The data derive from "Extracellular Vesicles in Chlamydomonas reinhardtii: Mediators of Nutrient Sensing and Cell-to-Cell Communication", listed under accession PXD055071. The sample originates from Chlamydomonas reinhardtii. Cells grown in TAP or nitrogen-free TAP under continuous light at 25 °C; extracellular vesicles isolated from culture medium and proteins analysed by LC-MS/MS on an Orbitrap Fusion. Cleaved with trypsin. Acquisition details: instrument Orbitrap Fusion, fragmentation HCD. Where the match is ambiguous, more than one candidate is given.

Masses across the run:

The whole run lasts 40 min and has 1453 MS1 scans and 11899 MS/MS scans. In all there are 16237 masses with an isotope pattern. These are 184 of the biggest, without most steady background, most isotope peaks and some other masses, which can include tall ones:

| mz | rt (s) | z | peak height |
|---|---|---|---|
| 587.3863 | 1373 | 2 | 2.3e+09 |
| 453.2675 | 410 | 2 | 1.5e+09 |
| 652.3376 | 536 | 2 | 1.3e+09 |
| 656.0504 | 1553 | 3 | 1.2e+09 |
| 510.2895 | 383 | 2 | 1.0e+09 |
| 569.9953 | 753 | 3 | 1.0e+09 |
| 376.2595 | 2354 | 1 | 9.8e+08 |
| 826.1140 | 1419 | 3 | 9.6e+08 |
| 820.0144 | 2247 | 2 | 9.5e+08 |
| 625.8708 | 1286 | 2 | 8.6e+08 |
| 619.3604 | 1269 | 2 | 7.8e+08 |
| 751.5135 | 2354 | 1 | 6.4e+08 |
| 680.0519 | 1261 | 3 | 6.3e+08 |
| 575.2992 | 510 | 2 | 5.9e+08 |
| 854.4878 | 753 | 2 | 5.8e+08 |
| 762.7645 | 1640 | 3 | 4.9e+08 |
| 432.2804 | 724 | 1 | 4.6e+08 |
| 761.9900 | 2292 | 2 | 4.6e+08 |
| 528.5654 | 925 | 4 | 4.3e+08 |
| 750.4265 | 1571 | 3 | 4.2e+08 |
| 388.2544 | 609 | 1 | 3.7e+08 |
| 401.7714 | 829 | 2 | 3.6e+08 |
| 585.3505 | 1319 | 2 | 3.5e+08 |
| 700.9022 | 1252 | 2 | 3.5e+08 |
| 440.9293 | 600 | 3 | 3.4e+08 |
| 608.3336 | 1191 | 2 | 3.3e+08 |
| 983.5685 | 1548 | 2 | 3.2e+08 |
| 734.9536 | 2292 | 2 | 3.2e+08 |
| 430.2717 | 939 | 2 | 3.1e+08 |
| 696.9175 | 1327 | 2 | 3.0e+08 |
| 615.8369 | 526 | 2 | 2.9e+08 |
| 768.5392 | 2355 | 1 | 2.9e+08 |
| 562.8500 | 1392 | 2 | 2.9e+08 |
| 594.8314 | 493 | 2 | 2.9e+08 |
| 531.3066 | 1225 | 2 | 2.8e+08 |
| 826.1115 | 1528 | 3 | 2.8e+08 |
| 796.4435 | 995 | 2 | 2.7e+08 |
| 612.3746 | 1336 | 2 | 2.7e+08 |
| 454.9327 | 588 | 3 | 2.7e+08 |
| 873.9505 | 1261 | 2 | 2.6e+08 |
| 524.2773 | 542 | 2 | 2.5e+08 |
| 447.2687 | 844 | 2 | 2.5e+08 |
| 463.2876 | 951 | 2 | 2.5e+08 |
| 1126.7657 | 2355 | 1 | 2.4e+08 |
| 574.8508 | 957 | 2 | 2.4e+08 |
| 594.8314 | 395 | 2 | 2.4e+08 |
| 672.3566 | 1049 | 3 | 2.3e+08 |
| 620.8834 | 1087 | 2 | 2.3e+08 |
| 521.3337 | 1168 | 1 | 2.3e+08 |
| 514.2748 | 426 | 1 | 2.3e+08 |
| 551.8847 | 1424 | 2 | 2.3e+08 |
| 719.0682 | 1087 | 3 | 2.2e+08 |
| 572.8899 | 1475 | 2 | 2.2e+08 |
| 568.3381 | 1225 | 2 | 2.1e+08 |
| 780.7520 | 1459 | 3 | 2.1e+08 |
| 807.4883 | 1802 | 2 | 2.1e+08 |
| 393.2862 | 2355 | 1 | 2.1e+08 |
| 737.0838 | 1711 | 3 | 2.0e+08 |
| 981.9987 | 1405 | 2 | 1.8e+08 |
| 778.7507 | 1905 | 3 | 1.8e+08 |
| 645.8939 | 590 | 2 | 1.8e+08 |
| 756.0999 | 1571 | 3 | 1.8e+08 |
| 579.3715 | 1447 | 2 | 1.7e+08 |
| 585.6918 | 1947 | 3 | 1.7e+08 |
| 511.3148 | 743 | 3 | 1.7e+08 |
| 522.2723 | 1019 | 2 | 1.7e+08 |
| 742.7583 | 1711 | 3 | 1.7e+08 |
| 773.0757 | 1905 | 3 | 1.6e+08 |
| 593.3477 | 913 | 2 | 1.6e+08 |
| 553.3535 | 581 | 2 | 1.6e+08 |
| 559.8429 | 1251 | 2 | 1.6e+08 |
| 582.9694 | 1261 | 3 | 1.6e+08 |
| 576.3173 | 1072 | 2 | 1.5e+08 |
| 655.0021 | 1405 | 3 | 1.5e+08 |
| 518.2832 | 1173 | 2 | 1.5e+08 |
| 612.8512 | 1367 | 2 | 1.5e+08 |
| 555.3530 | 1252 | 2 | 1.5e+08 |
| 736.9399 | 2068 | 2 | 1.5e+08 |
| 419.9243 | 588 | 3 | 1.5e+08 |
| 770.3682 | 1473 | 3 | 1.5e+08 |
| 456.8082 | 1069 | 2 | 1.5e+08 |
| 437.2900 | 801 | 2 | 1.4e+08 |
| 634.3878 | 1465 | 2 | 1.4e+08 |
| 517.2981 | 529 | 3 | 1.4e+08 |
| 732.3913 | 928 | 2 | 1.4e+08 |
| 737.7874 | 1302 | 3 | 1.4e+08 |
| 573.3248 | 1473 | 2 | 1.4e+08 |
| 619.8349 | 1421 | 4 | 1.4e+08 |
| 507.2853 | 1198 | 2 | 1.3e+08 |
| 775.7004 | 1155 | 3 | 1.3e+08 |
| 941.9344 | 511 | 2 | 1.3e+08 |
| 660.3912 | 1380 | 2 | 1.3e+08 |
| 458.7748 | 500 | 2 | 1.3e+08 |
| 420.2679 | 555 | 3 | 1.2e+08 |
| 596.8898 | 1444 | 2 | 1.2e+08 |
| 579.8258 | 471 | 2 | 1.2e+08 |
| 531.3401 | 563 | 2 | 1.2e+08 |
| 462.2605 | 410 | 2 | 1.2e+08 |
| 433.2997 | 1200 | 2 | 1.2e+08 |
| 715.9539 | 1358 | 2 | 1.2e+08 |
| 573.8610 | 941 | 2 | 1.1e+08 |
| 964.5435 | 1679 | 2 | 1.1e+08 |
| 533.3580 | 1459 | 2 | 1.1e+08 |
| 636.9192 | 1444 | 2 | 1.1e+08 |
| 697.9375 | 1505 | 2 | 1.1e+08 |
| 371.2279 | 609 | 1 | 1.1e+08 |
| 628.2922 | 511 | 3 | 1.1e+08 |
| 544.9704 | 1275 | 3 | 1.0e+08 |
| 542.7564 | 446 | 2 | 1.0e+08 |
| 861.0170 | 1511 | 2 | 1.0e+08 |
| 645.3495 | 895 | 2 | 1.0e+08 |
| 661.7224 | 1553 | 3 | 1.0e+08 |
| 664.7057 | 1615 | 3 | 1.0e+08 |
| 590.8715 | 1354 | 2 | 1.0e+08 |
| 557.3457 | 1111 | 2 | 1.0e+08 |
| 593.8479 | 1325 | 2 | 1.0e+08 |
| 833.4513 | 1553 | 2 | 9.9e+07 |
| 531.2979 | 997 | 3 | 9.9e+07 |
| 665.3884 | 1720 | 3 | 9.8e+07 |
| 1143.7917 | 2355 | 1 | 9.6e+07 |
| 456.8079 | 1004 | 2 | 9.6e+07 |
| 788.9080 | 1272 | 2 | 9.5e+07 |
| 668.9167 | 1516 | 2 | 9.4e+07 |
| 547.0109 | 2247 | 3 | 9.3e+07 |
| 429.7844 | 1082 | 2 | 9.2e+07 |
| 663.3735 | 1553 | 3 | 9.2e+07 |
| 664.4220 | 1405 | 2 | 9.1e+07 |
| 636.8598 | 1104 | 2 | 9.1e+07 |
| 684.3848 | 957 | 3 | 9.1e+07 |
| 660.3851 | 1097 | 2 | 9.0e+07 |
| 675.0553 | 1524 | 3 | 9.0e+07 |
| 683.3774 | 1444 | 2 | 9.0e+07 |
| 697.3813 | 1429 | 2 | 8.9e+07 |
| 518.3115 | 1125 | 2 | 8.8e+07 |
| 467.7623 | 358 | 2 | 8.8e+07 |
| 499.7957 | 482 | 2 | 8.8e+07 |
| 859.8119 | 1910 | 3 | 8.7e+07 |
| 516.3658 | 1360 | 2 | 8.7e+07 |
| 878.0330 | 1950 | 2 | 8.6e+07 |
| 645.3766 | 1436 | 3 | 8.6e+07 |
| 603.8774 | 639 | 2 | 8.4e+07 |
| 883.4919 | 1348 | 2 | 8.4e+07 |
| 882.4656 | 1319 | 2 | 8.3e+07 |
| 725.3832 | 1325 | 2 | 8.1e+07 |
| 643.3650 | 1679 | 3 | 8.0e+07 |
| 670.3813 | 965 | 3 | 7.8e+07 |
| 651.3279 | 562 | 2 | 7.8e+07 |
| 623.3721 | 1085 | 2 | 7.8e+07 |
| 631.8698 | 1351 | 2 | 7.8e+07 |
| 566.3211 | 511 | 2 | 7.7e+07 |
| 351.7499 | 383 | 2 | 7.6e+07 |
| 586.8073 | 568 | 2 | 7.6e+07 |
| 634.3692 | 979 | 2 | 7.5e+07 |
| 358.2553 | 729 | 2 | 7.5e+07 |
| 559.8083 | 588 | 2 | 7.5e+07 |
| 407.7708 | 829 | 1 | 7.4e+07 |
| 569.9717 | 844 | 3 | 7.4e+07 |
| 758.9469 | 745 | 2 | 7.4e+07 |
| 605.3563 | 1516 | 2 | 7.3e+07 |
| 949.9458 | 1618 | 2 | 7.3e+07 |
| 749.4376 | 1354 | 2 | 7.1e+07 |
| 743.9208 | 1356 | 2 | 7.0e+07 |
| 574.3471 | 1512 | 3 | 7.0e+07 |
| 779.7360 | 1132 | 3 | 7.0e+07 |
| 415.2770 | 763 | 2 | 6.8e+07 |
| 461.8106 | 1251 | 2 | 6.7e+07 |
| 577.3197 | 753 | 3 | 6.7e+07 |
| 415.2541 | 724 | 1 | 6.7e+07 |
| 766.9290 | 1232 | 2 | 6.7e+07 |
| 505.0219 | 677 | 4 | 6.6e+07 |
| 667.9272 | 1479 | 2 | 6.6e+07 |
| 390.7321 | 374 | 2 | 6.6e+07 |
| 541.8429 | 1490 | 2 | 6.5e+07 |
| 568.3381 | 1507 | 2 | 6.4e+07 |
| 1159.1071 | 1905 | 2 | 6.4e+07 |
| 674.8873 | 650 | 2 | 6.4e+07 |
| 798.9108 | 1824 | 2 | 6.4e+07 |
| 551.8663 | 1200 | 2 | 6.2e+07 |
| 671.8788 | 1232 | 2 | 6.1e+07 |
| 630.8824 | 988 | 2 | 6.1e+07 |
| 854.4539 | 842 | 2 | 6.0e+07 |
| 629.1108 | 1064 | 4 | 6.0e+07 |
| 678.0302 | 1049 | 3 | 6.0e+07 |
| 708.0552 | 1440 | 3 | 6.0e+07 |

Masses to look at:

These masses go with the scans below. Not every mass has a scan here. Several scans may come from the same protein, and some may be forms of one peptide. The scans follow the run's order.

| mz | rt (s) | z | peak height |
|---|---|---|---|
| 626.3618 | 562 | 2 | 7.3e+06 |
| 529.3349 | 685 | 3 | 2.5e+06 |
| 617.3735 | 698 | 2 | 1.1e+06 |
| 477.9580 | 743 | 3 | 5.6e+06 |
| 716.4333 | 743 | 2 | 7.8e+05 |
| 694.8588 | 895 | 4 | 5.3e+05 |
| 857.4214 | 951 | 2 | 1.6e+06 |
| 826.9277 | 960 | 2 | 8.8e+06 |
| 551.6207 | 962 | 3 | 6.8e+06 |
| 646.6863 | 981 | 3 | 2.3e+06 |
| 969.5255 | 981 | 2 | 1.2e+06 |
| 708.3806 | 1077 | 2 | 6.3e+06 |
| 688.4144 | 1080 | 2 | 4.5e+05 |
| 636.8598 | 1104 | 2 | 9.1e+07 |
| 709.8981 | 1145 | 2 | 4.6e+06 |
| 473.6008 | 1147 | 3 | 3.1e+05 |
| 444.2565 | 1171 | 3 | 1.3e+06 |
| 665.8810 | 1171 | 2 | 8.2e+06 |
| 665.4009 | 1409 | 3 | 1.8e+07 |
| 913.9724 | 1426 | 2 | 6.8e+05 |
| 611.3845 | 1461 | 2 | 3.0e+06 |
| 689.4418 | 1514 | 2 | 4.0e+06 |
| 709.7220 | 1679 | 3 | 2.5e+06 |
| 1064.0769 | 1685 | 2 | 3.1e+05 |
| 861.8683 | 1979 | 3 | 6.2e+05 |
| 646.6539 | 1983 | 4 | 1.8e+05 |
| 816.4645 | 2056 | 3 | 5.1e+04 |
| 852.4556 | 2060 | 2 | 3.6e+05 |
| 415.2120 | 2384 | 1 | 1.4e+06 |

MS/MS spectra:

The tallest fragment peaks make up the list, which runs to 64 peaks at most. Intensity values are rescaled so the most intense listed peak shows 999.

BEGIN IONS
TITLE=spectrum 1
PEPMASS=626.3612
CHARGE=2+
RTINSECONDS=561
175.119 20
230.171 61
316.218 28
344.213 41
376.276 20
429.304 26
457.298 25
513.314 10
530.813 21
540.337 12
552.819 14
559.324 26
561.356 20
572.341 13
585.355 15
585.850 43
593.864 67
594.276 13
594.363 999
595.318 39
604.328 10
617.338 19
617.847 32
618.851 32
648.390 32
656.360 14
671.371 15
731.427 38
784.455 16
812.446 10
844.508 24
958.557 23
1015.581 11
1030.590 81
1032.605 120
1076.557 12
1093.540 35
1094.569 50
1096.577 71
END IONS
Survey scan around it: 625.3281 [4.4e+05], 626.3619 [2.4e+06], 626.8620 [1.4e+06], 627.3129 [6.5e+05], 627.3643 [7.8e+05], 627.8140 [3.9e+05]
Interpretation: [+229.1629]-NLM[+15.9949]SGQK[+229.1629]
Confidence in the match: 90%
Source protein: Polycystin cation channel PKD1/PKD2 domain-containing protein (CHLRE_17g715300v5, A0A2K3CPX6)
Peak labels: whole tag = 230.171, a1+ = 316.218, b1+ = 344.213, y1+ = 376.276, a2+ = 429.304, b2+ = 457.298, b3-CH4SO+ = 540.337, y3+ = 561.356, prec-CH4SO++ = 594.363, b3+ = 604.328, prec-NH3++ = 617.847, y4+ = 648.390, y5-CH4SO+ = 731.427, b6-CH4SO+ = 812.446, y6-CH4SO+ = 844.508

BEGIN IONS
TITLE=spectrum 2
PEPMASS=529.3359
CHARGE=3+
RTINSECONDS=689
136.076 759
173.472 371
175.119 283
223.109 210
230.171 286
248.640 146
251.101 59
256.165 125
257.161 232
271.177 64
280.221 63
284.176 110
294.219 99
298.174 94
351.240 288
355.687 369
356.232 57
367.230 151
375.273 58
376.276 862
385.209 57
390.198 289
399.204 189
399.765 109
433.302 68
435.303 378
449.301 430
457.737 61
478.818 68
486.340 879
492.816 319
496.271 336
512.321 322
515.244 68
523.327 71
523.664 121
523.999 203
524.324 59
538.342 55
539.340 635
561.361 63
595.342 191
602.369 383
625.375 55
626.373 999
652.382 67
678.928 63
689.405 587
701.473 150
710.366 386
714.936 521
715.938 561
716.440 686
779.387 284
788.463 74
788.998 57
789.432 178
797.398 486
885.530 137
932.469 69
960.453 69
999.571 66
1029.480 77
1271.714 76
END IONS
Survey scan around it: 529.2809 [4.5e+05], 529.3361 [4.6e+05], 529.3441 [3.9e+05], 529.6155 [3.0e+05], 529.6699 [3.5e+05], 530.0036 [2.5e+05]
Interpretation: [+229.1629]-K[+229.1629]NPVSPEK[+229.1629]
Confidence in the match: 99%
Source protein: Glycine--tRNA ligase (CHLRE_05g233800v5, A0A2K3DRT1)
Peak labels: whole tag = 230.171, b1++ = 294.219, b2++ = 351.240, y1+ = 376.276, b3++ = 399.765, b4++ = 449.301, b5++ = 492.816, prec-H2O+++ = 523.327, prec-NH3+++ = 523.664, prec-NH3+++ M+1 = 523.999, y3+ = 602.369, y4+ = 689.405, b2+ = 701.473, y6+ = 885.530, y7+ = 999.571
Probable second peptide in the scan: [+229.1629]-HEVDSYSYK[+229.1629] [z=3] - b2+ = 496.271, y2+ = 539.340, b3+ = 595.342, y3+ = 626.373, b4+ = 710.366, y4+ = 789.432, b5+ = 797.398

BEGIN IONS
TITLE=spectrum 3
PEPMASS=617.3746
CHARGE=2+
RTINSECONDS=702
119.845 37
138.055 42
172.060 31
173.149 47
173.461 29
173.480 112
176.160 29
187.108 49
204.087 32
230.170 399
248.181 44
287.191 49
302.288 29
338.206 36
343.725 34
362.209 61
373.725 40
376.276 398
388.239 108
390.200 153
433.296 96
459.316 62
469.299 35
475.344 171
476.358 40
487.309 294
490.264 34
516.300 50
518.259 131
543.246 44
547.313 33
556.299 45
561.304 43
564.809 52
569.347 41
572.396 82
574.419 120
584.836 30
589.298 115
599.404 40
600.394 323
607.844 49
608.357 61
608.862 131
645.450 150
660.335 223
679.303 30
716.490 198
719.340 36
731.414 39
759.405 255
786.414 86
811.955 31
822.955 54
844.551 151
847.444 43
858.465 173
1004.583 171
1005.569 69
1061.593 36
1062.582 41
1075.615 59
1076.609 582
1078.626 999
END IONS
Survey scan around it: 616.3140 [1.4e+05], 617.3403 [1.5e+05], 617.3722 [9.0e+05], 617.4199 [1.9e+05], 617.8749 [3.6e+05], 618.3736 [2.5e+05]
Interpretation: [+229.1629]-C[+57.0215]QAAVVK[+229.1629]
Confidence in the match: 99%
Source protein: Uncharacterized protein (CHLRE_10g432450v5, A0A2K3D9Y6)
Peak labels: whole tag = 230.170, a1+ = 362.209, y1+ = 376.276, b1+ = 390.200, y2+ = 475.344, a2+ = 490.264, b2+ = 518.259, a3+ = 561.304, y3+ = 574.419, b3+ = 589.298, prec-NH3++ = 608.862, y4+ = 645.450, b4+ = 660.335, y5+ = 716.490, b5+ = 759.405, y6+ = 844.551, b6+ = 858.465

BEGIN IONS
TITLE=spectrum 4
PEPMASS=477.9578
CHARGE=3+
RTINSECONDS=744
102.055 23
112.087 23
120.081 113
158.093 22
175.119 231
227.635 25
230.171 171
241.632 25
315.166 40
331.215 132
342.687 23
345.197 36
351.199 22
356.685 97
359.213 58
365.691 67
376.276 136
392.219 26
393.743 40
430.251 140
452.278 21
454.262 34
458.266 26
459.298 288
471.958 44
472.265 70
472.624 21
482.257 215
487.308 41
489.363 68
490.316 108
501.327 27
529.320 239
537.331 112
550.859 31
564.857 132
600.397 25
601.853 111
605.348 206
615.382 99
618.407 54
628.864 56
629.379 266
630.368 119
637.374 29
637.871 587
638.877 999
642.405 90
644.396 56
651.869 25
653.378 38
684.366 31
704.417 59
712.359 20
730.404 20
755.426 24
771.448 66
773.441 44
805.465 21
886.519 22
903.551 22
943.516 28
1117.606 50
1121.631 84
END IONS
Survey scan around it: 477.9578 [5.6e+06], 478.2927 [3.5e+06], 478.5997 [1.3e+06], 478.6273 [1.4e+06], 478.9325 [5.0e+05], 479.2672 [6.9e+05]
Interpretation: [+229.1629]-EAVLEK[+229.1629]ER
Confidence in the match: 99%
Source protein: Polycystin cation channel PKD1/PKD2 domain-containing protein (CHLRE_17g715300v5, A0A2K3CPX6)
Peak labels: imm E = 102.055, imm R-NH3 = 112.087, y1-NH3+ = 158.093, y1+ = 175.119, whole tag = 230.171, y3++ = 331.215, b1+ = 359.213, b2+ = 430.251, y5++ = 452.278, prec-H2O+++ = 471.958, a3+ = 501.327, b3+ = 529.320, y7++ = 537.331, b6++ = 564.857, int LEK[+229.1629] = 600.397, b7++ = 629.379, b4+ = 642.405, y3-NH3+ = 644.396, b5+ = 771.448, y4-NH3+ = 773.441, y5-NH3+ = 886.519, y5+ = 903.551

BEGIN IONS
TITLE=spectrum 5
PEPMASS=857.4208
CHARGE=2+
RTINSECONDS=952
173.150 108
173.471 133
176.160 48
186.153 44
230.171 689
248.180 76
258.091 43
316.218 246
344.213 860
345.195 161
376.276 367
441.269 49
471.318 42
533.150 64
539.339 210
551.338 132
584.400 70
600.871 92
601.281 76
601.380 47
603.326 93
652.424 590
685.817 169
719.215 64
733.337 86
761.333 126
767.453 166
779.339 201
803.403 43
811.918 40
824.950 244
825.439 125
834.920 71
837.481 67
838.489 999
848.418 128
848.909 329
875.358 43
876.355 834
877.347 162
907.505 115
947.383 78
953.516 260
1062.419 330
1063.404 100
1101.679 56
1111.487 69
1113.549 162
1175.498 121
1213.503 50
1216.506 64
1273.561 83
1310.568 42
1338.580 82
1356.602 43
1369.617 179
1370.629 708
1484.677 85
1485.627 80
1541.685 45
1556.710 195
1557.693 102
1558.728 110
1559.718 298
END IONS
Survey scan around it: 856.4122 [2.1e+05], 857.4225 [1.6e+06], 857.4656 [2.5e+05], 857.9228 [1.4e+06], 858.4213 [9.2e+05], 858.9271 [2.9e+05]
Interpretation: [+229.1629]-NPC[+57.0215]C[+57.0215]N[+0.9840]ADLYK[+229.1629]
Confidence in the match: 99%
Source protein: Pherophorin domain-containing protein (CHLRE_12g506750v5, A0A2K3D2V8)
Peak labels: whole tag = 230.171, int PC[+57.0215] = 258.091, a1+ = 316.218, b1+ = 344.213, y1+ = 376.276, b2+ = 441.269, int PC[+57.0215]C[+57.0215]N[+0.9840] = 533.150, y2+ = 539.339, y3+ = 652.424, y9++ = 685.817, int PC[+57.0215]C[+57.0215]N[+0.9840]AD = 719.215, a4+ = 733.337, b4+ = 761.333, y4+ = 767.453, y5+ = 838.489, prec-H2O++ = 848.418, prec-NH3++ = 848.909, b5+ = 876.355, b6+ = 947.383, y6+ = 953.516, b7+ = 1062.419, y7+ = 1113.549, b8+ = 1175.498, y8+ = 1273.561, a9+ = 1310.568, b9+ = 1338.580, y9+ = 1370.629

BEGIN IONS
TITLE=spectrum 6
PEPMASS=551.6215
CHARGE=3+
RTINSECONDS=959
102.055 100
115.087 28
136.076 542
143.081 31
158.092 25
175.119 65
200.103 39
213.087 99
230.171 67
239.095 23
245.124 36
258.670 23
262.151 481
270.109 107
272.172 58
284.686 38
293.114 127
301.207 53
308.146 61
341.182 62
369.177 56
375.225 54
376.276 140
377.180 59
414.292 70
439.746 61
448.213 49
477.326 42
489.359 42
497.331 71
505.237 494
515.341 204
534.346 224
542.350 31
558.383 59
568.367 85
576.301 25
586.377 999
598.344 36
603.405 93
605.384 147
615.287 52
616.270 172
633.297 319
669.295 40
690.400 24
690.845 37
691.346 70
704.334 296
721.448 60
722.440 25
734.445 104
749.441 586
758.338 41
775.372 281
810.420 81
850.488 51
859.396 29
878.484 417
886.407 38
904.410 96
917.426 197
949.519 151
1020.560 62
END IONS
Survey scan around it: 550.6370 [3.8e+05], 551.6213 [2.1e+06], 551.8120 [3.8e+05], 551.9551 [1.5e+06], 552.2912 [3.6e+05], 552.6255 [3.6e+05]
Interpretation: [+229.1629]-ALTAYEAAQGADSR
Confidence in the match: 99%
Source protein: Uncharacterized protein (CHLRE_12g495250v5, A0A2K3D212)
Peak labels: imm E = 102.055, int AA-CO = 115.087, imm Y = 136.076, int AA = 143.081, y1-NH3+ = 158.092, y1+ = 175.119, int AQ = 200.103, whole tag = 230.171, y2-NH3+ = 245.124, y2+ = 262.151, int YE = 293.114, b1+ = 301.207, y6-H2O++ = 308.146, y3+ = 377.180, b2+ = 414.292, y4+ = 448.213, b3-H2O+ = 497.331, y5+ = 505.237, b3+ = 515.341, a4+ = 558.383, b4-H2O+ = 568.367, b4+ = 586.377, y6-H2O+ = 615.287, y6-NH3+ = 616.270, y6+ = 633.297, y7+ = 704.334, a5+ = 721.448, b5+ = 749.441, y8-NH3+ = 758.338, y8+ = 775.372, a6+ = 850.488, b6+ = 878.484, y9-H2O+ = 886.407, y9+ = 904.410, b7+ = 949.519, b8+ = 1020.560

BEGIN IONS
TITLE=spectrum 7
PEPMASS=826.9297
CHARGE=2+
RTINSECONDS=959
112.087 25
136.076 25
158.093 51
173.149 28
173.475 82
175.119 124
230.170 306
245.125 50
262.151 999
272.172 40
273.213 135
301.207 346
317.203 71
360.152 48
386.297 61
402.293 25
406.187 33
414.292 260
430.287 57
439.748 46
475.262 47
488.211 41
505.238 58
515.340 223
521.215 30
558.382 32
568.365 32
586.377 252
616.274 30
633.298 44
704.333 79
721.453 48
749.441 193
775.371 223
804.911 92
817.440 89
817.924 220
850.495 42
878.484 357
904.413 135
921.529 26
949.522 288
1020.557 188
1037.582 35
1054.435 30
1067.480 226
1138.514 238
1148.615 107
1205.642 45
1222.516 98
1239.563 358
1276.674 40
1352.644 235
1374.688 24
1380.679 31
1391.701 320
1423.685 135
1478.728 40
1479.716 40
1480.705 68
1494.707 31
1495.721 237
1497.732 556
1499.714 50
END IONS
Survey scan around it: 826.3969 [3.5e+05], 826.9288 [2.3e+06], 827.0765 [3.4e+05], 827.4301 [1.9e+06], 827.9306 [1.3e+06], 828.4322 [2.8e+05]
The same neutral mass as scan 6, in a different charge state and at about the same time. Recurring here: that scan's b8+, y1+, y2+, y5+, y6+, y7+, y8+ and y9+.
Interpretation: [+229.1629]-ALTAYEAAQGADSR
Confidence in the match: 99%
Source protein: Uncharacterized protein (CHLRE_12g495250v5, A0A2K3D212)
Peak labels: imm R-NH3 = 112.087, imm Y = 136.076, y1-NH3+ = 158.093, y1+ = 175.119, whole tag = 230.170, y2-NH3+ = 245.125, y2+ = 262.151, a1+ = 273.213, b1+ = 301.207, y3-NH3+ = 360.152, a2+ = 386.297, b2+ = 414.292, y5-NH3+ = 488.211, y5+ = 505.238, b3+ = 515.340, a4+ = 558.382, b4-H2O+ = 568.365, b4+ = 586.377, y6-NH3+ = 616.274, y6+ = 633.298, y7+ = 704.333, b5+ = 749.441, y8+ = 775.371, prec-H2O++ = 817.924, b6+ = 878.484, y9+ = 904.413, a7+ = 921.529, b7+ = 949.522, b8+ = 1020.557, y10+ = 1067.480, y11+ = 1138.514, b9+ = 1148.615, b10+ = 1205.642, y12+ = 1239.563, b11+ = 1276.674, y13+ = 1352.644, b12-NH3+ = 1374.688, b12+ = 1391.701, b13+ = 1478.728

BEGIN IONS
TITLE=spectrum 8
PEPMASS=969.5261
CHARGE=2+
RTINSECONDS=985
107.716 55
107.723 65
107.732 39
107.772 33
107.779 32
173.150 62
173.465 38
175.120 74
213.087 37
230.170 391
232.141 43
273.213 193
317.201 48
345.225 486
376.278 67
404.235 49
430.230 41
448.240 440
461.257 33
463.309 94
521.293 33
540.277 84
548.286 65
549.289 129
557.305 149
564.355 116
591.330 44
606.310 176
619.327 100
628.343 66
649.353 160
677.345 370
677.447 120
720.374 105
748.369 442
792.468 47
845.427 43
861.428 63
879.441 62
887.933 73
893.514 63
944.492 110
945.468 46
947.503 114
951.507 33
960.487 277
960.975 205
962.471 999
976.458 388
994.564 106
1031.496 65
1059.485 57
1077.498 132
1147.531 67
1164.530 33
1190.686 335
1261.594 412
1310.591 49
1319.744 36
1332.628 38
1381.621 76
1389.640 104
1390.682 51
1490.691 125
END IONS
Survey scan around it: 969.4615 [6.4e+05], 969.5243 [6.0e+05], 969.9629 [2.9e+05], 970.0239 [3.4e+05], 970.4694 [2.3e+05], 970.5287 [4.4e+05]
Interpretation: [+229.1629]-SSGSAEPVTTDITSK[+229.1629]
Confidence in the match: 99%
Source protein: Alpha-1,4 glucan phosphorylase (PHOA, Q2VA40)
Peak labels: whole tag = 230.170, b1+ = 317.201, y1+ = 376.278, b2+ = 404.235, b3+ = 461.257, y2+ = 463.309, b4+ = 548.286, y3+ = 564.355, a5+ = 591.330, b5+ = 619.327, y4+ = 677.447, a6+ = 720.374, b6+ = 748.369, y5+ = 792.468, b7+ = 845.427, y6+ = 893.514, b8+ = 944.492, y7+ = 994.564, y9+ = 1190.686, y10+ = 1319.744

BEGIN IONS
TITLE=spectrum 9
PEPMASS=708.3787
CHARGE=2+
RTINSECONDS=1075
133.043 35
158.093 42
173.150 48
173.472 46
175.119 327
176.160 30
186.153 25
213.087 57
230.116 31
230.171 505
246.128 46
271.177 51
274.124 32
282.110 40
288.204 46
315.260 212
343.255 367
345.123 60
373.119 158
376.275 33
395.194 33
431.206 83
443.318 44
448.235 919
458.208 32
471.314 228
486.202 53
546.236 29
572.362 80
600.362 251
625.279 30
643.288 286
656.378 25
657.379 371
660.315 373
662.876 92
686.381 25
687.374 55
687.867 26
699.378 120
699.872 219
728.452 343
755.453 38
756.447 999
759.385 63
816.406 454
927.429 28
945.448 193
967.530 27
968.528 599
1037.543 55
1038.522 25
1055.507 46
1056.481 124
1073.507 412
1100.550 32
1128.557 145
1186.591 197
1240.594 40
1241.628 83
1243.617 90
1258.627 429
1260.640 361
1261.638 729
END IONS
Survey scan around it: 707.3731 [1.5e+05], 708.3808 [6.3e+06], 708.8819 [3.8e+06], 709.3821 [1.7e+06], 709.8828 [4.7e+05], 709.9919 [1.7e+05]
Interpretation: [+229.1629]-LQEGVPDC[+57.0215]IR
Confidence in the match: 99%
Source protein: Phospholipid-transporting ATPase (CHLRE_12g536000v5, A0A2K3D560)
Peak labels: imm C(cam) = 133.043, y1-NH3+ = 158.093, y1+ = 175.119, int PD = 213.087, whole tag = 230.171, int C[+57.0215]I-CO = 246.128, y2-NH3+ = 271.177, int C[+57.0215]I = 274.124, y2+ = 288.204, a1+ = 315.260, b1+ = 343.255, int PDC[+57.0215] = 373.119, y3-NH3+ = 431.206, a2+ = 443.318, y3+ = 448.235, b2+ = 471.314, int PDC[+57.0215]I = 486.202, y4-NH3+ = 546.236, a3+ = 572.362, b3+ = 600.362, y5-NH3+ = 643.288, b4+ = 657.379, y5+ = 660.315, prec-H2O++ = 699.378, prec-NH3++ = 699.872, a5+ = 728.452, b5+ = 756.447, y6+ = 759.385, y7+ = 816.406, y8-H2O+ = 927.429, y8+ = 945.448, b7+ = 968.528, y9-NH3+ = 1056.481, y9+ = 1073.507, b8+ = 1128.557

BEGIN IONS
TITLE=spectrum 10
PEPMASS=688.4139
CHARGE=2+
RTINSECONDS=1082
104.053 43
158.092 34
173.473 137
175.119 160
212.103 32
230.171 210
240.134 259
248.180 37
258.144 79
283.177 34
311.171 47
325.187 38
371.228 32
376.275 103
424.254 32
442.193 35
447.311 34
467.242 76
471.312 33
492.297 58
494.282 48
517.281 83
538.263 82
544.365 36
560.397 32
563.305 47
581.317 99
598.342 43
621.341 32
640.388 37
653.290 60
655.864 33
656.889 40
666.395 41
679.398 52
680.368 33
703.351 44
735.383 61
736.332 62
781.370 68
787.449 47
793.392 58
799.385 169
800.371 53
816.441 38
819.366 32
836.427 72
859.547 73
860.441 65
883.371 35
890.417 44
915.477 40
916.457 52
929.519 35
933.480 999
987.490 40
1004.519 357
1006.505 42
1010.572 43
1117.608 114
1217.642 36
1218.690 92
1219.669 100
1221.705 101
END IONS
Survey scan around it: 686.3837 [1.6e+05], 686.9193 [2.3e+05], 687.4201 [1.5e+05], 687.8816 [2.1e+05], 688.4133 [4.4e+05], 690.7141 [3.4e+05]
Interpretation: [+229.1629]-TADGEILAK[+229.1629]
Confidence in the match: 90%
Source protein: S-adenosylmethionine-dependent methyltransferase domain-containing protein (CHLRE_09g407900v5, A0A2K3DFD6)
Peak labels: whole tag = 230.171, y1+ = 376.275, y2+ = 447.311, b3+ = 517.281, y3+ = 560.397, prec-H2O++ = 679.398, b5+ = 703.351, b6+ = 816.441, y6+ = 859.547, b7+ = 929.519

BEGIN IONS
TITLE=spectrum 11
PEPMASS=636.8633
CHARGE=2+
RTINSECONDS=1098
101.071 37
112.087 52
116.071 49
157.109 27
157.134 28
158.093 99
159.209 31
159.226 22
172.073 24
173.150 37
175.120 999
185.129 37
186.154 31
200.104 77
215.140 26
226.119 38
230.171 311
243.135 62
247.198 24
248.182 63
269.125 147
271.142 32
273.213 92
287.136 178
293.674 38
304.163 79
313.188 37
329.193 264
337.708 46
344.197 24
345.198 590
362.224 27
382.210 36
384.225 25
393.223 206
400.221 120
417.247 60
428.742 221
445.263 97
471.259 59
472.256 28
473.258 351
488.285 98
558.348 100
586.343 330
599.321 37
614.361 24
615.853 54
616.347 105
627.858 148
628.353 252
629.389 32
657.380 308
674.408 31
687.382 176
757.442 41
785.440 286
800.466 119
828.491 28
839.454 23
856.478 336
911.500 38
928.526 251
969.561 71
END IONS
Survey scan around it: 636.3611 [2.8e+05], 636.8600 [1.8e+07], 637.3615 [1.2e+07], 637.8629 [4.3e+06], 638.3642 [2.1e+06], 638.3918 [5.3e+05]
Interpretation: [+229.1629]-DQLAQALER
Confidence in the match: 90%
Source protein: Polycystin cation channel PKD1/PKD2 domain-containing protein (CHLRE_17g715300v5, A0A2K3CPX6)
Peak labels: imm Q = 101.071, imm R-NH3 = 112.087, y1-H2O+ = 157.109, int LA-CO = 157.134, y1-NH3+ = 158.093, y1+ = 175.120, int LA = 185.129, int AQ = 200.104, int LE-CO = 215.140, whole tag = 230.171, int LE = 243.135, int AQA = 271.142, y2-NH3+ = 287.136, y2+ = 304.163, int QLA = 313.188, y6++ = 344.197, b1+ = 345.198, int LAQA = 384.225, y3-NH3+ = 400.221, y3+ = 417.247, a2+ = 445.263, y4-NH3+ = 471.259, b2+ = 473.258, y4+ = 488.285, a3+ = 558.348, b3+ = 586.343, y5-NH3+ = 599.321, y5+ = 616.347, prec-H2O++ = 627.858, prec-NH3++ = 628.353, a4+ = 629.389, b4+ = 657.380, y6+ = 687.382, a5+ = 757.442, b5+ = 785.440, y7+ = 800.466, b6-NH3+ = 839.454, b6+ = 856.478, y8-NH3+ = 911.500, y8+ = 928.526, b7+ = 969.561

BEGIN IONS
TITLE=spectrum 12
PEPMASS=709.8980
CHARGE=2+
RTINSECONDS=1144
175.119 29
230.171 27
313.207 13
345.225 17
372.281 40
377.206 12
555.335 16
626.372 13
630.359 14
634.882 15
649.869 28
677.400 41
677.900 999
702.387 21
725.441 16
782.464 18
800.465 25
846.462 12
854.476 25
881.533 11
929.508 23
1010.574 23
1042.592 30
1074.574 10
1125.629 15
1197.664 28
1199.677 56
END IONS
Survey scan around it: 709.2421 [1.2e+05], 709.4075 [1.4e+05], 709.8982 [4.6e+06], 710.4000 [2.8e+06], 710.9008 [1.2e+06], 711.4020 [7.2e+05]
Interpretation: [+229.1629]-M[+15.9949]IEAVGVEVAR
Confidence in the match: 90%
Source protein: Uncharacterized protein (CHLRE_10g432450v5, A0A2K3D9Y6)
Peak labels: y1+ = 175.119, whole tag = 230.171, y3+ = 345.225, b1+ = 377.206, b3-CH4SO+ = 555.335, b4-CH4SO+ = 626.372, y6+ = 630.359, prec-CH4SO++ = 677.900, b5-CH4SO+ = 725.441, b6-CH4SO+ = 782.464, y8+ = 800.465, b6+ = 846.462, b7-CH4SO+ = 881.533, y9+ = 929.508, b8-CH4SO+ = 1010.574, y10+ = 1042.592, b8+ = 1074.574

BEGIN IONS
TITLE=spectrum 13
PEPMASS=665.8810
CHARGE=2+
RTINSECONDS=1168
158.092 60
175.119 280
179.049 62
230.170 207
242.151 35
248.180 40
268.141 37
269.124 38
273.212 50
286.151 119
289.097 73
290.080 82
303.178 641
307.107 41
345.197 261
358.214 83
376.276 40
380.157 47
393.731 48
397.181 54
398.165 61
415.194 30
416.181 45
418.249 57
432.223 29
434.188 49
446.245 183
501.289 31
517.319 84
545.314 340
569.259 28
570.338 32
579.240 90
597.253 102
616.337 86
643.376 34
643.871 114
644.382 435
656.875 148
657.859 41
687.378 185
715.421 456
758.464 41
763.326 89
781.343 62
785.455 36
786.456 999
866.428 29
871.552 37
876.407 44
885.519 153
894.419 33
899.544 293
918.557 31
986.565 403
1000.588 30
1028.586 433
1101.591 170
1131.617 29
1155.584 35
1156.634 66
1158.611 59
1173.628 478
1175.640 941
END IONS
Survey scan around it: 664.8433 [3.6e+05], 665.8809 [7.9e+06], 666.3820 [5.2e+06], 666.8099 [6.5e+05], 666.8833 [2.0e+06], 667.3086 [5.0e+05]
Interpretation: [+229.1629]-DTVVAAIEQR
Confidence in the match: 99%
Source protein: Uncharacterized protein (CHLRE_10g432450v5, A0A2K3D9Y6)
Peak labels: y1-NH3+ = 158.092, y1+ = 175.119, whole tag = 230.170, int VAA = 242.151, y2-NH3+ = 286.151, y2+ = 303.178, b1+ = 345.197, y7++ = 393.731, y3-NH3+ = 415.194, a2+ = 418.249, y3+ = 432.223, b2+ = 446.245, a3+ = 517.319, b3+ = 545.314, y5+ = 616.337, b4+ = 644.382, prec-H2O++ = 656.875, y6+ = 687.378, b5+ = 715.421, a6+ = 758.464, b6+ = 786.456, a7+ = 871.552, y8+ = 885.519, b7+ = 899.544, y9+ = 986.565, a8+ = 1000.588, b8+ = 1028.586, b9+ = 1156.634

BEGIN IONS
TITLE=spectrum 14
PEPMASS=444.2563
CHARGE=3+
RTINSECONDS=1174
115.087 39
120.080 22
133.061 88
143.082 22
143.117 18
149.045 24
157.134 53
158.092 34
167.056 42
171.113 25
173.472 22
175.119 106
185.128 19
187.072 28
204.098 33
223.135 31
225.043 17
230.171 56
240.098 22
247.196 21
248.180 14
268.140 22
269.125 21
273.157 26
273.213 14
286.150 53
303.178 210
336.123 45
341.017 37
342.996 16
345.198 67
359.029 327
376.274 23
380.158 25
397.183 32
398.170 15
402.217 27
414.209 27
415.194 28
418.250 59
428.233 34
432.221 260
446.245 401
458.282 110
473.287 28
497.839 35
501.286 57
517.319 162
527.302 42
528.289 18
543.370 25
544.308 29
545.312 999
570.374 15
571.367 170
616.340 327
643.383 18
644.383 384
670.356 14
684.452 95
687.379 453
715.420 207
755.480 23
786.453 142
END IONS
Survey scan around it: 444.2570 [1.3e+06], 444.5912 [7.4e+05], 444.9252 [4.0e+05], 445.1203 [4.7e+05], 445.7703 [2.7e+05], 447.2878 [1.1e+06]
The same neutral mass as scan 13, at another charge and at about the same time. Shared peaks include that scan's b4+, b5+, b6+, y1+, y2+, y3+, y5+ and y6+.
Interpretation: [+229.1629]-DTVVAAIEQR
Confidence in the match: 99%
Source protein: Uncharacterized protein (CHLRE_10g432450v5, A0A2K3D9Y6)
Peak labels: int AA-CO = 115.087, int AA = 143.082, int VA-CO = 143.117, int AI-CO = 157.134, y1-NH3+ = 158.092, int VA = 171.113, y1+ = 175.119, int AI = 185.128, whole tag = 230.171, y4++ = 273.157, y2-NH3+ = 286.150, y2+ = 303.178, b1+ = 345.198, y3-H2O+ = 414.209, y3-NH3+ = 415.194, a2+ = 418.250, b2-H2O+ = 428.233, y3+ = 432.221, b2+ = 446.245, a3+ = 517.319, b3-H2O+ = 527.302, b3+ = 545.312, y5+ = 616.340, b4+ = 644.383, y6-NH3+ = 670.356, y6+ = 687.379, b5+ = 715.420, b6+ = 786.453

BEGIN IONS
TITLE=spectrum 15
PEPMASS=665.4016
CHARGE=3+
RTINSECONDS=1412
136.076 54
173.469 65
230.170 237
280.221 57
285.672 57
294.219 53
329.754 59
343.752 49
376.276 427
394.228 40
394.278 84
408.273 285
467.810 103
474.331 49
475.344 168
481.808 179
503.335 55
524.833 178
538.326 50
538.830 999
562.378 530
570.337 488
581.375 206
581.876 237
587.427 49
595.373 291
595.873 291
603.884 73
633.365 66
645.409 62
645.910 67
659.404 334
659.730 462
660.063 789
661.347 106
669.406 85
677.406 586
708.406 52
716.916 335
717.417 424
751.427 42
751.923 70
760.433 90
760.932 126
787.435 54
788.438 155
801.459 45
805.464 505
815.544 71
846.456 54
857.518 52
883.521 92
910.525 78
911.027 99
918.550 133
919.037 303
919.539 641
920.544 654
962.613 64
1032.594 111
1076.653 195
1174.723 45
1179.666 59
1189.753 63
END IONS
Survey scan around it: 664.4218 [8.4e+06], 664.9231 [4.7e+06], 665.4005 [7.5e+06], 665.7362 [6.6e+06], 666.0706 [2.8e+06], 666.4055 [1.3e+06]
Interpretation: [+229.1629]-K[+229.1629]VEFNIQDSVK[+229.1629]
Confidence in the match: 99%
Source protein: Pherophorin domain-containing protein (CHLRE_12g506750v5, A0A2K3D2V8)
Peak labels: whole tag = 230.170, b1++ = 294.219, b2++ = 343.752, y1+ = 376.276, y5-H2O++ = 394.228, b3++ = 408.273, y2+ = 475.344, b4++ = 481.808, b5++ = 538.830, y3+ = 562.378, b1+ = 587.427, b6++ = 595.373, b6++ M+1 = 595.873, b7++ = 659.404, prec-NH3+++ = 659.730, prec-NH3+++ M+1 = 660.063, y4+ = 677.406, b8-NH3++ = 708.406, b8++ = 716.916, b8++ M+1 = 717.417, b9-H2O++ = 751.427, b9-NH3++ = 751.923, b9++ = 760.433, b9++ M+1 = 760.932, y5-NH3+ = 788.438, b10-NH3++ = 801.459, y5+ = 805.464, b3+ = 815.544, y6+ = 918.550, b4+ = 962.613, y7+ = 1032.594, b5+ = 1076.653, y8+ = 1179.666

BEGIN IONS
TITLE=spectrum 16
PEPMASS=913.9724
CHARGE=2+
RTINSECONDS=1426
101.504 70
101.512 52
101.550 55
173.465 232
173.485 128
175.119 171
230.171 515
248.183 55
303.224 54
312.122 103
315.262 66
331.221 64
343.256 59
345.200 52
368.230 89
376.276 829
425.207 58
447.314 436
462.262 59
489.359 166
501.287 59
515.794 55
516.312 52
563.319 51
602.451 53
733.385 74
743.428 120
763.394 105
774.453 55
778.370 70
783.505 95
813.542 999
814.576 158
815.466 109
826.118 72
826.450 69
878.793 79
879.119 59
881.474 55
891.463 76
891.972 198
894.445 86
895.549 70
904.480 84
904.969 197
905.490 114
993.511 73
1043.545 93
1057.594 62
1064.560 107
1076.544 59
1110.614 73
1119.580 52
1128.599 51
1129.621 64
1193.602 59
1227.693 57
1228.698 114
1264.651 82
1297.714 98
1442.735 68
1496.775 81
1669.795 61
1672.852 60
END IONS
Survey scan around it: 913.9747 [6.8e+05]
Interpretation: [+229.1629]-TMTAEMVTYNAPLR
Confidence in the match: 99%
Source protein: Polycystin cation channel PKD1/PKD2 domain-containing protein (CHLRE_17g715300v5, A0A2K3CPX6)
Peak labels: y1+ = 175.119, whole tag = 230.171, a1+ = 303.224, b1+ = 331.221, y3-NH3+ = 368.230, b2+ = 462.262, b3+ = 563.319, b5+ = 763.394, b6+ = 894.445, prec-H2O++ = 904.969, b7+ = 993.511, y9+ = 1064.560, b8-H2O+ = 1076.544, y10+ = 1193.602, y11+ = 1264.651

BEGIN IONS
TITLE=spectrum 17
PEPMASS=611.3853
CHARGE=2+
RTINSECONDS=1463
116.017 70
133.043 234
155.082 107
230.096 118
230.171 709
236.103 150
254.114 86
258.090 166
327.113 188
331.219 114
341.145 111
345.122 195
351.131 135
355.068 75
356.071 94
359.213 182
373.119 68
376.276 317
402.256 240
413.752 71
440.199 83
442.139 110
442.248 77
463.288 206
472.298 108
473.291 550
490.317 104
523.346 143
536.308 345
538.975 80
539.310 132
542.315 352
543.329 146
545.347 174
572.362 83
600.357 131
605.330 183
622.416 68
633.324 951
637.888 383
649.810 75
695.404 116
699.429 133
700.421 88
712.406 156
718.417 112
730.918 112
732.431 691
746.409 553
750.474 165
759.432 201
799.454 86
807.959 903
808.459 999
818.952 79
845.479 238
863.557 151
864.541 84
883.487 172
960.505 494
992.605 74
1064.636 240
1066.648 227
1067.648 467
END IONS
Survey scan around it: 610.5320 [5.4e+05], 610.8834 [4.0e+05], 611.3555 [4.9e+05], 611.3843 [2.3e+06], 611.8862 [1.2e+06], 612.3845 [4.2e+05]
Interpretation: [+229.1629]-ELGAVFK[+229.1629]
Confidence in the match: 90%
Source protein: Glycine--tRNA ligase (CHLRE_05g233800v5, A0A2K3DRT1)
Peak labels: whole tag = 230.171, a1+ = 331.219, b1+ = 359.213, y1+ = 376.276, b2+ = 472.298, y2+ = 523.346, a4+ = 572.362, b4+ = 600.357, y3+ = 622.416, b5+ = 699.429, y5+ = 750.474, y6+ = 863.557

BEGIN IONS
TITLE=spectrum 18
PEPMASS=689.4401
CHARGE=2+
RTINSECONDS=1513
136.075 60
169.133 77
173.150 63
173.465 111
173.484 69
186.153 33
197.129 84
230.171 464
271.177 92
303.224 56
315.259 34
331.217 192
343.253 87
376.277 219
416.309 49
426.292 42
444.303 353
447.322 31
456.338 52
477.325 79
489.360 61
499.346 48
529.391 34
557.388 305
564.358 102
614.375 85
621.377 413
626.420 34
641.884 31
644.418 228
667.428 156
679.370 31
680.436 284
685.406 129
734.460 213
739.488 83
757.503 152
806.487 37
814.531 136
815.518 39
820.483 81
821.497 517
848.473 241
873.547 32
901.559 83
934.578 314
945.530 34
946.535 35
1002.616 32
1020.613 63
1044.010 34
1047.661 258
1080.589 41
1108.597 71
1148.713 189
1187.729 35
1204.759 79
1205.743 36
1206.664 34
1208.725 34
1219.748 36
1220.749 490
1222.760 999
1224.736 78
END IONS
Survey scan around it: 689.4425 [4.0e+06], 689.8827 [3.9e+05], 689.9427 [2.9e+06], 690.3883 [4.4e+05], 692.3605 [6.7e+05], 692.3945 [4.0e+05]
Interpretation: [+229.1629]-TLLSLGSTK[+229.1629]
Confidence in the match: 99%
Source protein: Uncharacterized protein (CHLRE_10g432450v5, A0A2K3D9Y6)
Peak labels: whole tag = 230.171, a1+ = 303.224, b1+ = 331.217, y1+ = 376.277, a2+ = 416.309, b2-H2O+ = 426.292, b2+ = 444.303, y2+ = 477.325, a3+ = 529.391, b3+ = 557.388, y3+ = 564.358, y4+ = 621.377, b4+ = 644.418, prec-H2O++ = 680.436, y5+ = 734.460, b5-H2O+ = 739.488, b5+ = 757.503, b6+ = 814.531, y6+ = 821.497, b7+ = 901.559, y7+ = 934.578, b8+ = 1002.616, y8+ = 1047.661

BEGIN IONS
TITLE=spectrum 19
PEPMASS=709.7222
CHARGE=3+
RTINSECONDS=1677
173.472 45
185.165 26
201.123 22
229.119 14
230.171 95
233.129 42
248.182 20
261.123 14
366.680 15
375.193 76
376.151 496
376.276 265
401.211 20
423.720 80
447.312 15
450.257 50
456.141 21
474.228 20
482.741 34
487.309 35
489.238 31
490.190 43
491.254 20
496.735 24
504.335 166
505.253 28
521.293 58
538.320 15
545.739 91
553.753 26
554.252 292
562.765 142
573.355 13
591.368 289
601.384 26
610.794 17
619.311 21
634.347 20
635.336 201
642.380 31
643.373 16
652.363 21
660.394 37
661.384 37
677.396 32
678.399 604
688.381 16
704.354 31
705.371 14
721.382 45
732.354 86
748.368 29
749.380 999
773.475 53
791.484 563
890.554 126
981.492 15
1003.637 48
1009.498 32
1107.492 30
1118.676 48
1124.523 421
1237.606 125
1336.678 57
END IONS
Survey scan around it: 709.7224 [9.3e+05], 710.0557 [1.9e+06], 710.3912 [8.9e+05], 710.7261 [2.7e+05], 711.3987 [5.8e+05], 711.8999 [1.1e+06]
Interpretation: [+229.1629]-GYANNPYDLVLSSQK[+229.1629]
Confidence in the match: 99%
Source protein: Pherophorin domain-containing protein (CHLRE_16g654700v5, A0A2K3CT35)
Peak labels: int LS = 201.123, int DL = 229.119, whole tag = 230.171, int PY-CO = 233.129, int PY = 261.123, int PYD = 376.151, y1+ = 376.276, b2+ = 450.257, y2-NH3+ = 487.309, int PYDL = 489.238, int YDLV = 491.254, y2+ = 504.335, b3+ = 521.293, y3-H2O+ = 573.355, y3+ = 591.368, b4+ = 635.336, y4-H2O+ = 660.394, y4+ = 678.399, a5+ = 721.382, b5-NH3+ = 732.354, b5+ = 749.380, y5-H2O+ = 773.475, y5+ = 791.484, y6+ = 890.554, y7+ = 1003.637, b7+ = 1009.498, b8-NH3+ = 1107.492, b8+ = 1124.523, b9+ = 1237.606, b10+ = 1336.678

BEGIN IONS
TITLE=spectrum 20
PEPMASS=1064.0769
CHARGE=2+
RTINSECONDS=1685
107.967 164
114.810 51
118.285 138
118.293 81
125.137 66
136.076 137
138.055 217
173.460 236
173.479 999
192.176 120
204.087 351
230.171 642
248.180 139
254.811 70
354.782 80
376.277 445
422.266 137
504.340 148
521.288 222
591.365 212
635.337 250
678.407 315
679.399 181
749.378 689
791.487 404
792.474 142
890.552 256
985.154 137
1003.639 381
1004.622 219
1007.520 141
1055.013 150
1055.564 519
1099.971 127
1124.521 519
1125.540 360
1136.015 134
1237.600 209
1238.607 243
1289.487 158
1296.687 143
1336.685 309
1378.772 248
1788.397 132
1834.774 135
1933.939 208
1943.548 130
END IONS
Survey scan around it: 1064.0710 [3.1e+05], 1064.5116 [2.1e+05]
The same neutral mass as scan 19, in a different charge state and at about the same time. Shared peaks include scan 19's b10+, y1+, y2+, y3+, y4+, y5+, y6+ and y7+.
Interpretation: [+229.1629]-GYANNPYDLVLSSQK[+229.1629]
Confidence in the match: 99%
Source protein: Pherophorin domain-containing protein (CHLRE_16g654700v5, A0A2K3CT35)
Peak labels: imm Y = 136.076, whole tag = 230.171, y1+ = 376.277, a2+ = 422.266, y2+ = 504.340, b3+ = 521.288, y3+ = 591.365, b4+ = 635.337, y4+ = 678.407, b5+ = 749.378, y5+ = 791.487, y6+ = 890.552, y7+ = 1003.639, prec-NH3++ = 1055.564, b8+ = 1124.521, b9+ = 1237.600, b9+ M+1 = 1238.607, b10+ = 1336.685, y10+ = 1378.772

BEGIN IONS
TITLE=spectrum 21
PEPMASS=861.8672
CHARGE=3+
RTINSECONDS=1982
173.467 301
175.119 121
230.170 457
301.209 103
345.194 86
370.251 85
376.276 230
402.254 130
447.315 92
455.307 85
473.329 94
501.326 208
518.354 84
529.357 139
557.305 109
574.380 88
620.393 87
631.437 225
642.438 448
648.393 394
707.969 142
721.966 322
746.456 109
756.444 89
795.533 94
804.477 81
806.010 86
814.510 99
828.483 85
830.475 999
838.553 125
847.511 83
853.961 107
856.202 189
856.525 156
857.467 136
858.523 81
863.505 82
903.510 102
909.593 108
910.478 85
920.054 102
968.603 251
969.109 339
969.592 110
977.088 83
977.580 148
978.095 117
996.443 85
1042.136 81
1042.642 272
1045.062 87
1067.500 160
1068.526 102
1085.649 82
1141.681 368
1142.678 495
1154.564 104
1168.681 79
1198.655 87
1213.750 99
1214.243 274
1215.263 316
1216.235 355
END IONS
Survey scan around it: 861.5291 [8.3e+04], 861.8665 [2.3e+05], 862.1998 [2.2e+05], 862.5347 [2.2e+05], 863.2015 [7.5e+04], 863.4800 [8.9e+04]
Interpretation: [+229.1629]-ATVFPLVQK[+229.1629]PALNDLAAK[+229.1629]
Confidence in the match: 99%
Source protein: Glycine--tRNA ligase (CHLRE_05g233800v5, A0A2K3DRT1)
Peak labels: whole tag = 230.170, b1+ = 301.209, y1+ = 376.276, b2+ = 402.254, y2+ = 447.315, a3+ = 473.329, b3+ = 501.326, y3+ = 518.354, y4+ = 631.437, b4+ = 648.393, b9++ = 721.966, y5+ = 746.456, int PLVQK[+229.1629] = 795.533, b11++ = 806.010, prec-NH3+++ = 856.202, b6+ = 858.523, y14++ = 968.603, y14++ M+1 = 969.109, b14++ = 977.088, y15++ = 1042.136, b8+ = 1085.649, y9+ = 1141.681, y9+ M+1 = 1142.678

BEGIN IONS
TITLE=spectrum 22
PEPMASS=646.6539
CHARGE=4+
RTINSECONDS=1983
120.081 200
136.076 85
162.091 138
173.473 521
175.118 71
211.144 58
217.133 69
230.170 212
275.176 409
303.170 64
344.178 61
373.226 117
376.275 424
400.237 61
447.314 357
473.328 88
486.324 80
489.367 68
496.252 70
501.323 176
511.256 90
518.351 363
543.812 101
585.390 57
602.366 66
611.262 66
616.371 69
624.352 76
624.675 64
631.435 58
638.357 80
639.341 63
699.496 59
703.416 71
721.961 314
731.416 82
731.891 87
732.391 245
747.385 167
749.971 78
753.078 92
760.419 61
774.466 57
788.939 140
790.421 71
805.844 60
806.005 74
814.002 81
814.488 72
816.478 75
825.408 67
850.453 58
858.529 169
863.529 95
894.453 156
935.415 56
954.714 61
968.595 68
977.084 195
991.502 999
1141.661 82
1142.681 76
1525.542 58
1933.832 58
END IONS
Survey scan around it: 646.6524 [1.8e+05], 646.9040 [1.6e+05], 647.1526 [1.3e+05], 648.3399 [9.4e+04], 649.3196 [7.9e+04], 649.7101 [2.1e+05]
Same neutral mass as scan 21, at another charge and at about the same time. Shared peaks include scan 21's b9++, b11++, b14++, y1+, y2+, y3+, y4+ and y14++.
Interpretation: [+229.1629]-ATVFPLVQK[+229.1629]PALNDLAAK[+229.1629]
Confidence in the match: 99%
Source protein: Glycine--tRNA ligase (CHLRE_05g233800v5, A0A2K3DRT1)
Peak labels: imm F = 120.081, whole tag = 230.170, y1+ = 376.275, y2+ = 447.314, a3+ = 473.328, b3+ = 501.323, y3+ = 518.351, int VQK[+229.1629] = 585.390, y4+ = 631.435, b9++ = 721.961, y10++ = 749.971, b11++ = 806.005, y11++ = 814.002, b6+ = 858.529, y12++ = 863.529, y14++ = 968.595, b14++ = 977.084

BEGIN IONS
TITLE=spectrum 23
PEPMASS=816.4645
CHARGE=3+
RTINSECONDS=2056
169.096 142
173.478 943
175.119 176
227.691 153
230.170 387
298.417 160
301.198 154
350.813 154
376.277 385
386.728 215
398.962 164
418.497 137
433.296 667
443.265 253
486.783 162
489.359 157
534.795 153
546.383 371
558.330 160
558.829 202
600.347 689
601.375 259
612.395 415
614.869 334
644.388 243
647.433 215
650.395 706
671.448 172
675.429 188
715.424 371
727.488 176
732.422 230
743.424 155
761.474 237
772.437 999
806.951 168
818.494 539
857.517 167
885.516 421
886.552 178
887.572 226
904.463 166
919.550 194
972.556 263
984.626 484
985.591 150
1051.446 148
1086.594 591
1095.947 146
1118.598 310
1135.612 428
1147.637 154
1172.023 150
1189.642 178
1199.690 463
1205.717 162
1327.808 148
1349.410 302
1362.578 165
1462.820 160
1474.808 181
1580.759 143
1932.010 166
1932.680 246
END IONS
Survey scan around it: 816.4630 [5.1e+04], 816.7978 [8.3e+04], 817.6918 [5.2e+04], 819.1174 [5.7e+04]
Interpretation: [+229.1629]-ELTAAGLSNLIDTTGNTIGK[+229.1629]
Confidence in the match: 99%
Source protein: Glycine--tRNA ligase (CHLRE_05g233800v5, A0A2K3DRT1)
Peak labels: whole tag = 230.170, y1+ = 376.277, y2+ = 433.296, y3+ = 546.383, b4+ = 644.388, y4+ = 647.433, b5+ = 715.424, y5+ = 761.474, b6+ = 772.437, y6+ = 818.494, b7+ = 885.516, y7+ = 919.550, b8+ = 972.556, b9+ = 1086.594, y9-NH3+ = 1118.598, y9+ = 1135.612, b10+ = 1199.690

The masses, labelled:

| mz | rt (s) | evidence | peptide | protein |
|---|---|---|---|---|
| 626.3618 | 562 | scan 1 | [+229.1629]-NLM[+15.9949]SGQK[+229.1629] | Polycystin cation channel PKD1/PKD2 domain-containing protein (A0A2K3CPX6) |
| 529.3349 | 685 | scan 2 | [+229.1629]-K[+229.1629]NPVSPEK[+229.1629] | Glycine--tRNA ligase (A0A2K3DRT1) |
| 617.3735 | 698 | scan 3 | [+229.1629]-C[+57.0215]QAAVVK[+229.1629] | Uncharacterized protein (A0A2K3D9Y6) |
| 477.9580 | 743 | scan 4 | [+229.1629]-EAVLEK[+229.1629]ER | Polycystin cation channel PKD1/PKD2 domain-containing protein (A0A2K3CPX6) |
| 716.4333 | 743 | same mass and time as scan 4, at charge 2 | [+229.1629]-EAVLEK[+229.1629]ER | Polycystin cation channel PKD1/PKD2 domain-containing protein (A0A2K3CPX6) |
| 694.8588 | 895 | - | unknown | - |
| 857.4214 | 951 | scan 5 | [+229.1629]-NPC[+57.0215]C[+57.0215]N[+0.9840]ADLYK[+229.1629] | Pherophorin domain-containing protein (A0A2K3D2V8) |
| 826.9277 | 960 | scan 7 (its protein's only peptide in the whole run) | [+229.1629]-ALTAYEAAQGADSR | Uncharacterized protein (A0A2K3D212) (rests on one peptide) |
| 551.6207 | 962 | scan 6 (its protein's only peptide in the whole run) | [+229.1629]-ALTAYEAAQGADSR | Uncharacterized protein (A0A2K3D212) (rests on one peptide) |
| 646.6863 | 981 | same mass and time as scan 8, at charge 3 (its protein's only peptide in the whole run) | [+229.1629]-SSGSAEPVTTDITSK[+229.1629] | PHOA (rests on one peptide) |
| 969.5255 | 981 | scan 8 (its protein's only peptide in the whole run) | [+229.1629]-SSGSAEPVTTDITSK[+229.1629] | PHOA (rests on one peptide) |
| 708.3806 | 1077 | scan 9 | [+229.1629]-LQEGVPDC[+57.0215]IR | Phospholipid-transporting ATPase (A0A2K3D560) |
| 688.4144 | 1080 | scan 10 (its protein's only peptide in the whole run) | [+229.1629]-TADGEILAK[+229.1629] | S-adenosylmethionine-dependent methyltransferase domain-containing protein (A0A2K3DFD6) (rests on one peptide) |
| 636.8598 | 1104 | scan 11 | [+229.1629]-DQLAQALER | Polycystin cation channel PKD1/PKD2 domain-containing protein (A0A2K3CPX6) |
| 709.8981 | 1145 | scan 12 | [+229.1629]-M[+15.9949]IEAVGVEVAR | Uncharacterized protein (A0A2K3D9Y6) |
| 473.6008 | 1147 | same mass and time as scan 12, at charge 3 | [+229.1629]-M[+15.9949]IEAVGVEVAR | Uncharacterized protein (A0A2K3D9Y6) |
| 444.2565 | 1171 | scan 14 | [+229.1629]-DTVVAAIEQR | Uncharacterized protein (A0A2K3D9Y6) |
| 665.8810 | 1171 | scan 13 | [+229.1629]-DTVVAAIEQR | Uncharacterized protein (A0A2K3D9Y6) |
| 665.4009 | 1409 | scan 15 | [+229.1629]-K[+229.1629]VEFNIQDSVK[+229.1629] | Pherophorin domain-containing protein (A0A2K3D2V8) |
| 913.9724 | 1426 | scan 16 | [+229.1629]-TMTAEMVTYNAPLR | Polycystin cation channel PKD1/PKD2 domain-containing protein (A0A2K3CPX6) |
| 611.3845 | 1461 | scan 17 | [+229.1629]-ELGAVFK[+229.1629] | Glycine--tRNA ligase (A0A2K3DRT1) |
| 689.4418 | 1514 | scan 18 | [+229.1629]-TLLSLGSTK[+229.1629] | Uncharacterized protein (A0A2K3D9Y6) |
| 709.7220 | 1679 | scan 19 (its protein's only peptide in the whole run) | [+229.1629]-GYANNPYDLVLSSQK[+229.1629] | Pherophorin domain-containing protein (A0A2K3CT35) (rests on one peptide) |
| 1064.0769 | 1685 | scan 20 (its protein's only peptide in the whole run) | [+229.1629]-GYANNPYDLVLSSQK[+229.1629] | Pherophorin domain-containing protein (A0A2K3CT35) (rests on one peptide) |
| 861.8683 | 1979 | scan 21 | [+229.1629]-ATVFPLVQK[+229.1629]PALNDLAAK[+229.1629] | Glycine--tRNA ligase (A0A2K3DRT1) |
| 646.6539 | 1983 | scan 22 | [+229.1629]-ATVFPLVQK[+229.1629]PALNDLAAK[+229.1629] | Glycine--tRNA ligase (A0A2K3DRT1) |
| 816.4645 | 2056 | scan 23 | [+229.1629]-ELTAAGLSNLIDTTGNTIGK[+229.1629] | Glycine--tRNA ligase (A0A2K3DRT1) |
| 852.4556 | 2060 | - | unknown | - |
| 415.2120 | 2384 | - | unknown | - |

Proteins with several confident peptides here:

- Scans 1, 4, 11 and 16: 4 peptides of Polycystin cation channel PKD1/PKD2 domain-containing protein (CHLRE_17g715300v5, A0A2K3CPX6). These scans cover residues 1113-1126, 1589-1605 and 1619-1625 of its 1644 residues.
- Scans 2, 17, 21, 22 and 23: 4 peptides of Glycine--tRNA ligase (CHLRE_05g233800v5, A0A2K3DRT1). These scans cover residues 186-193, 462-468, 576-593 and 597-616 of its 692 residues.
- Scans 3, 12, 13, 14 and 18: 4 peptides of Uncharacterized protein (CHLRE_10g432450v5, A0A2K3D9Y6). These scans cover residues 743-751, 991-997, 1003-1012 and 1049-1059 of its 1577 residues.
- Scans 5 and 15: 2 peptides of Pherophorin domain-containing protein (CHLRE_12g506750v5, A0A2K3D2V8). These scans cover residues 71-80 and 412-422 of its 517 residues.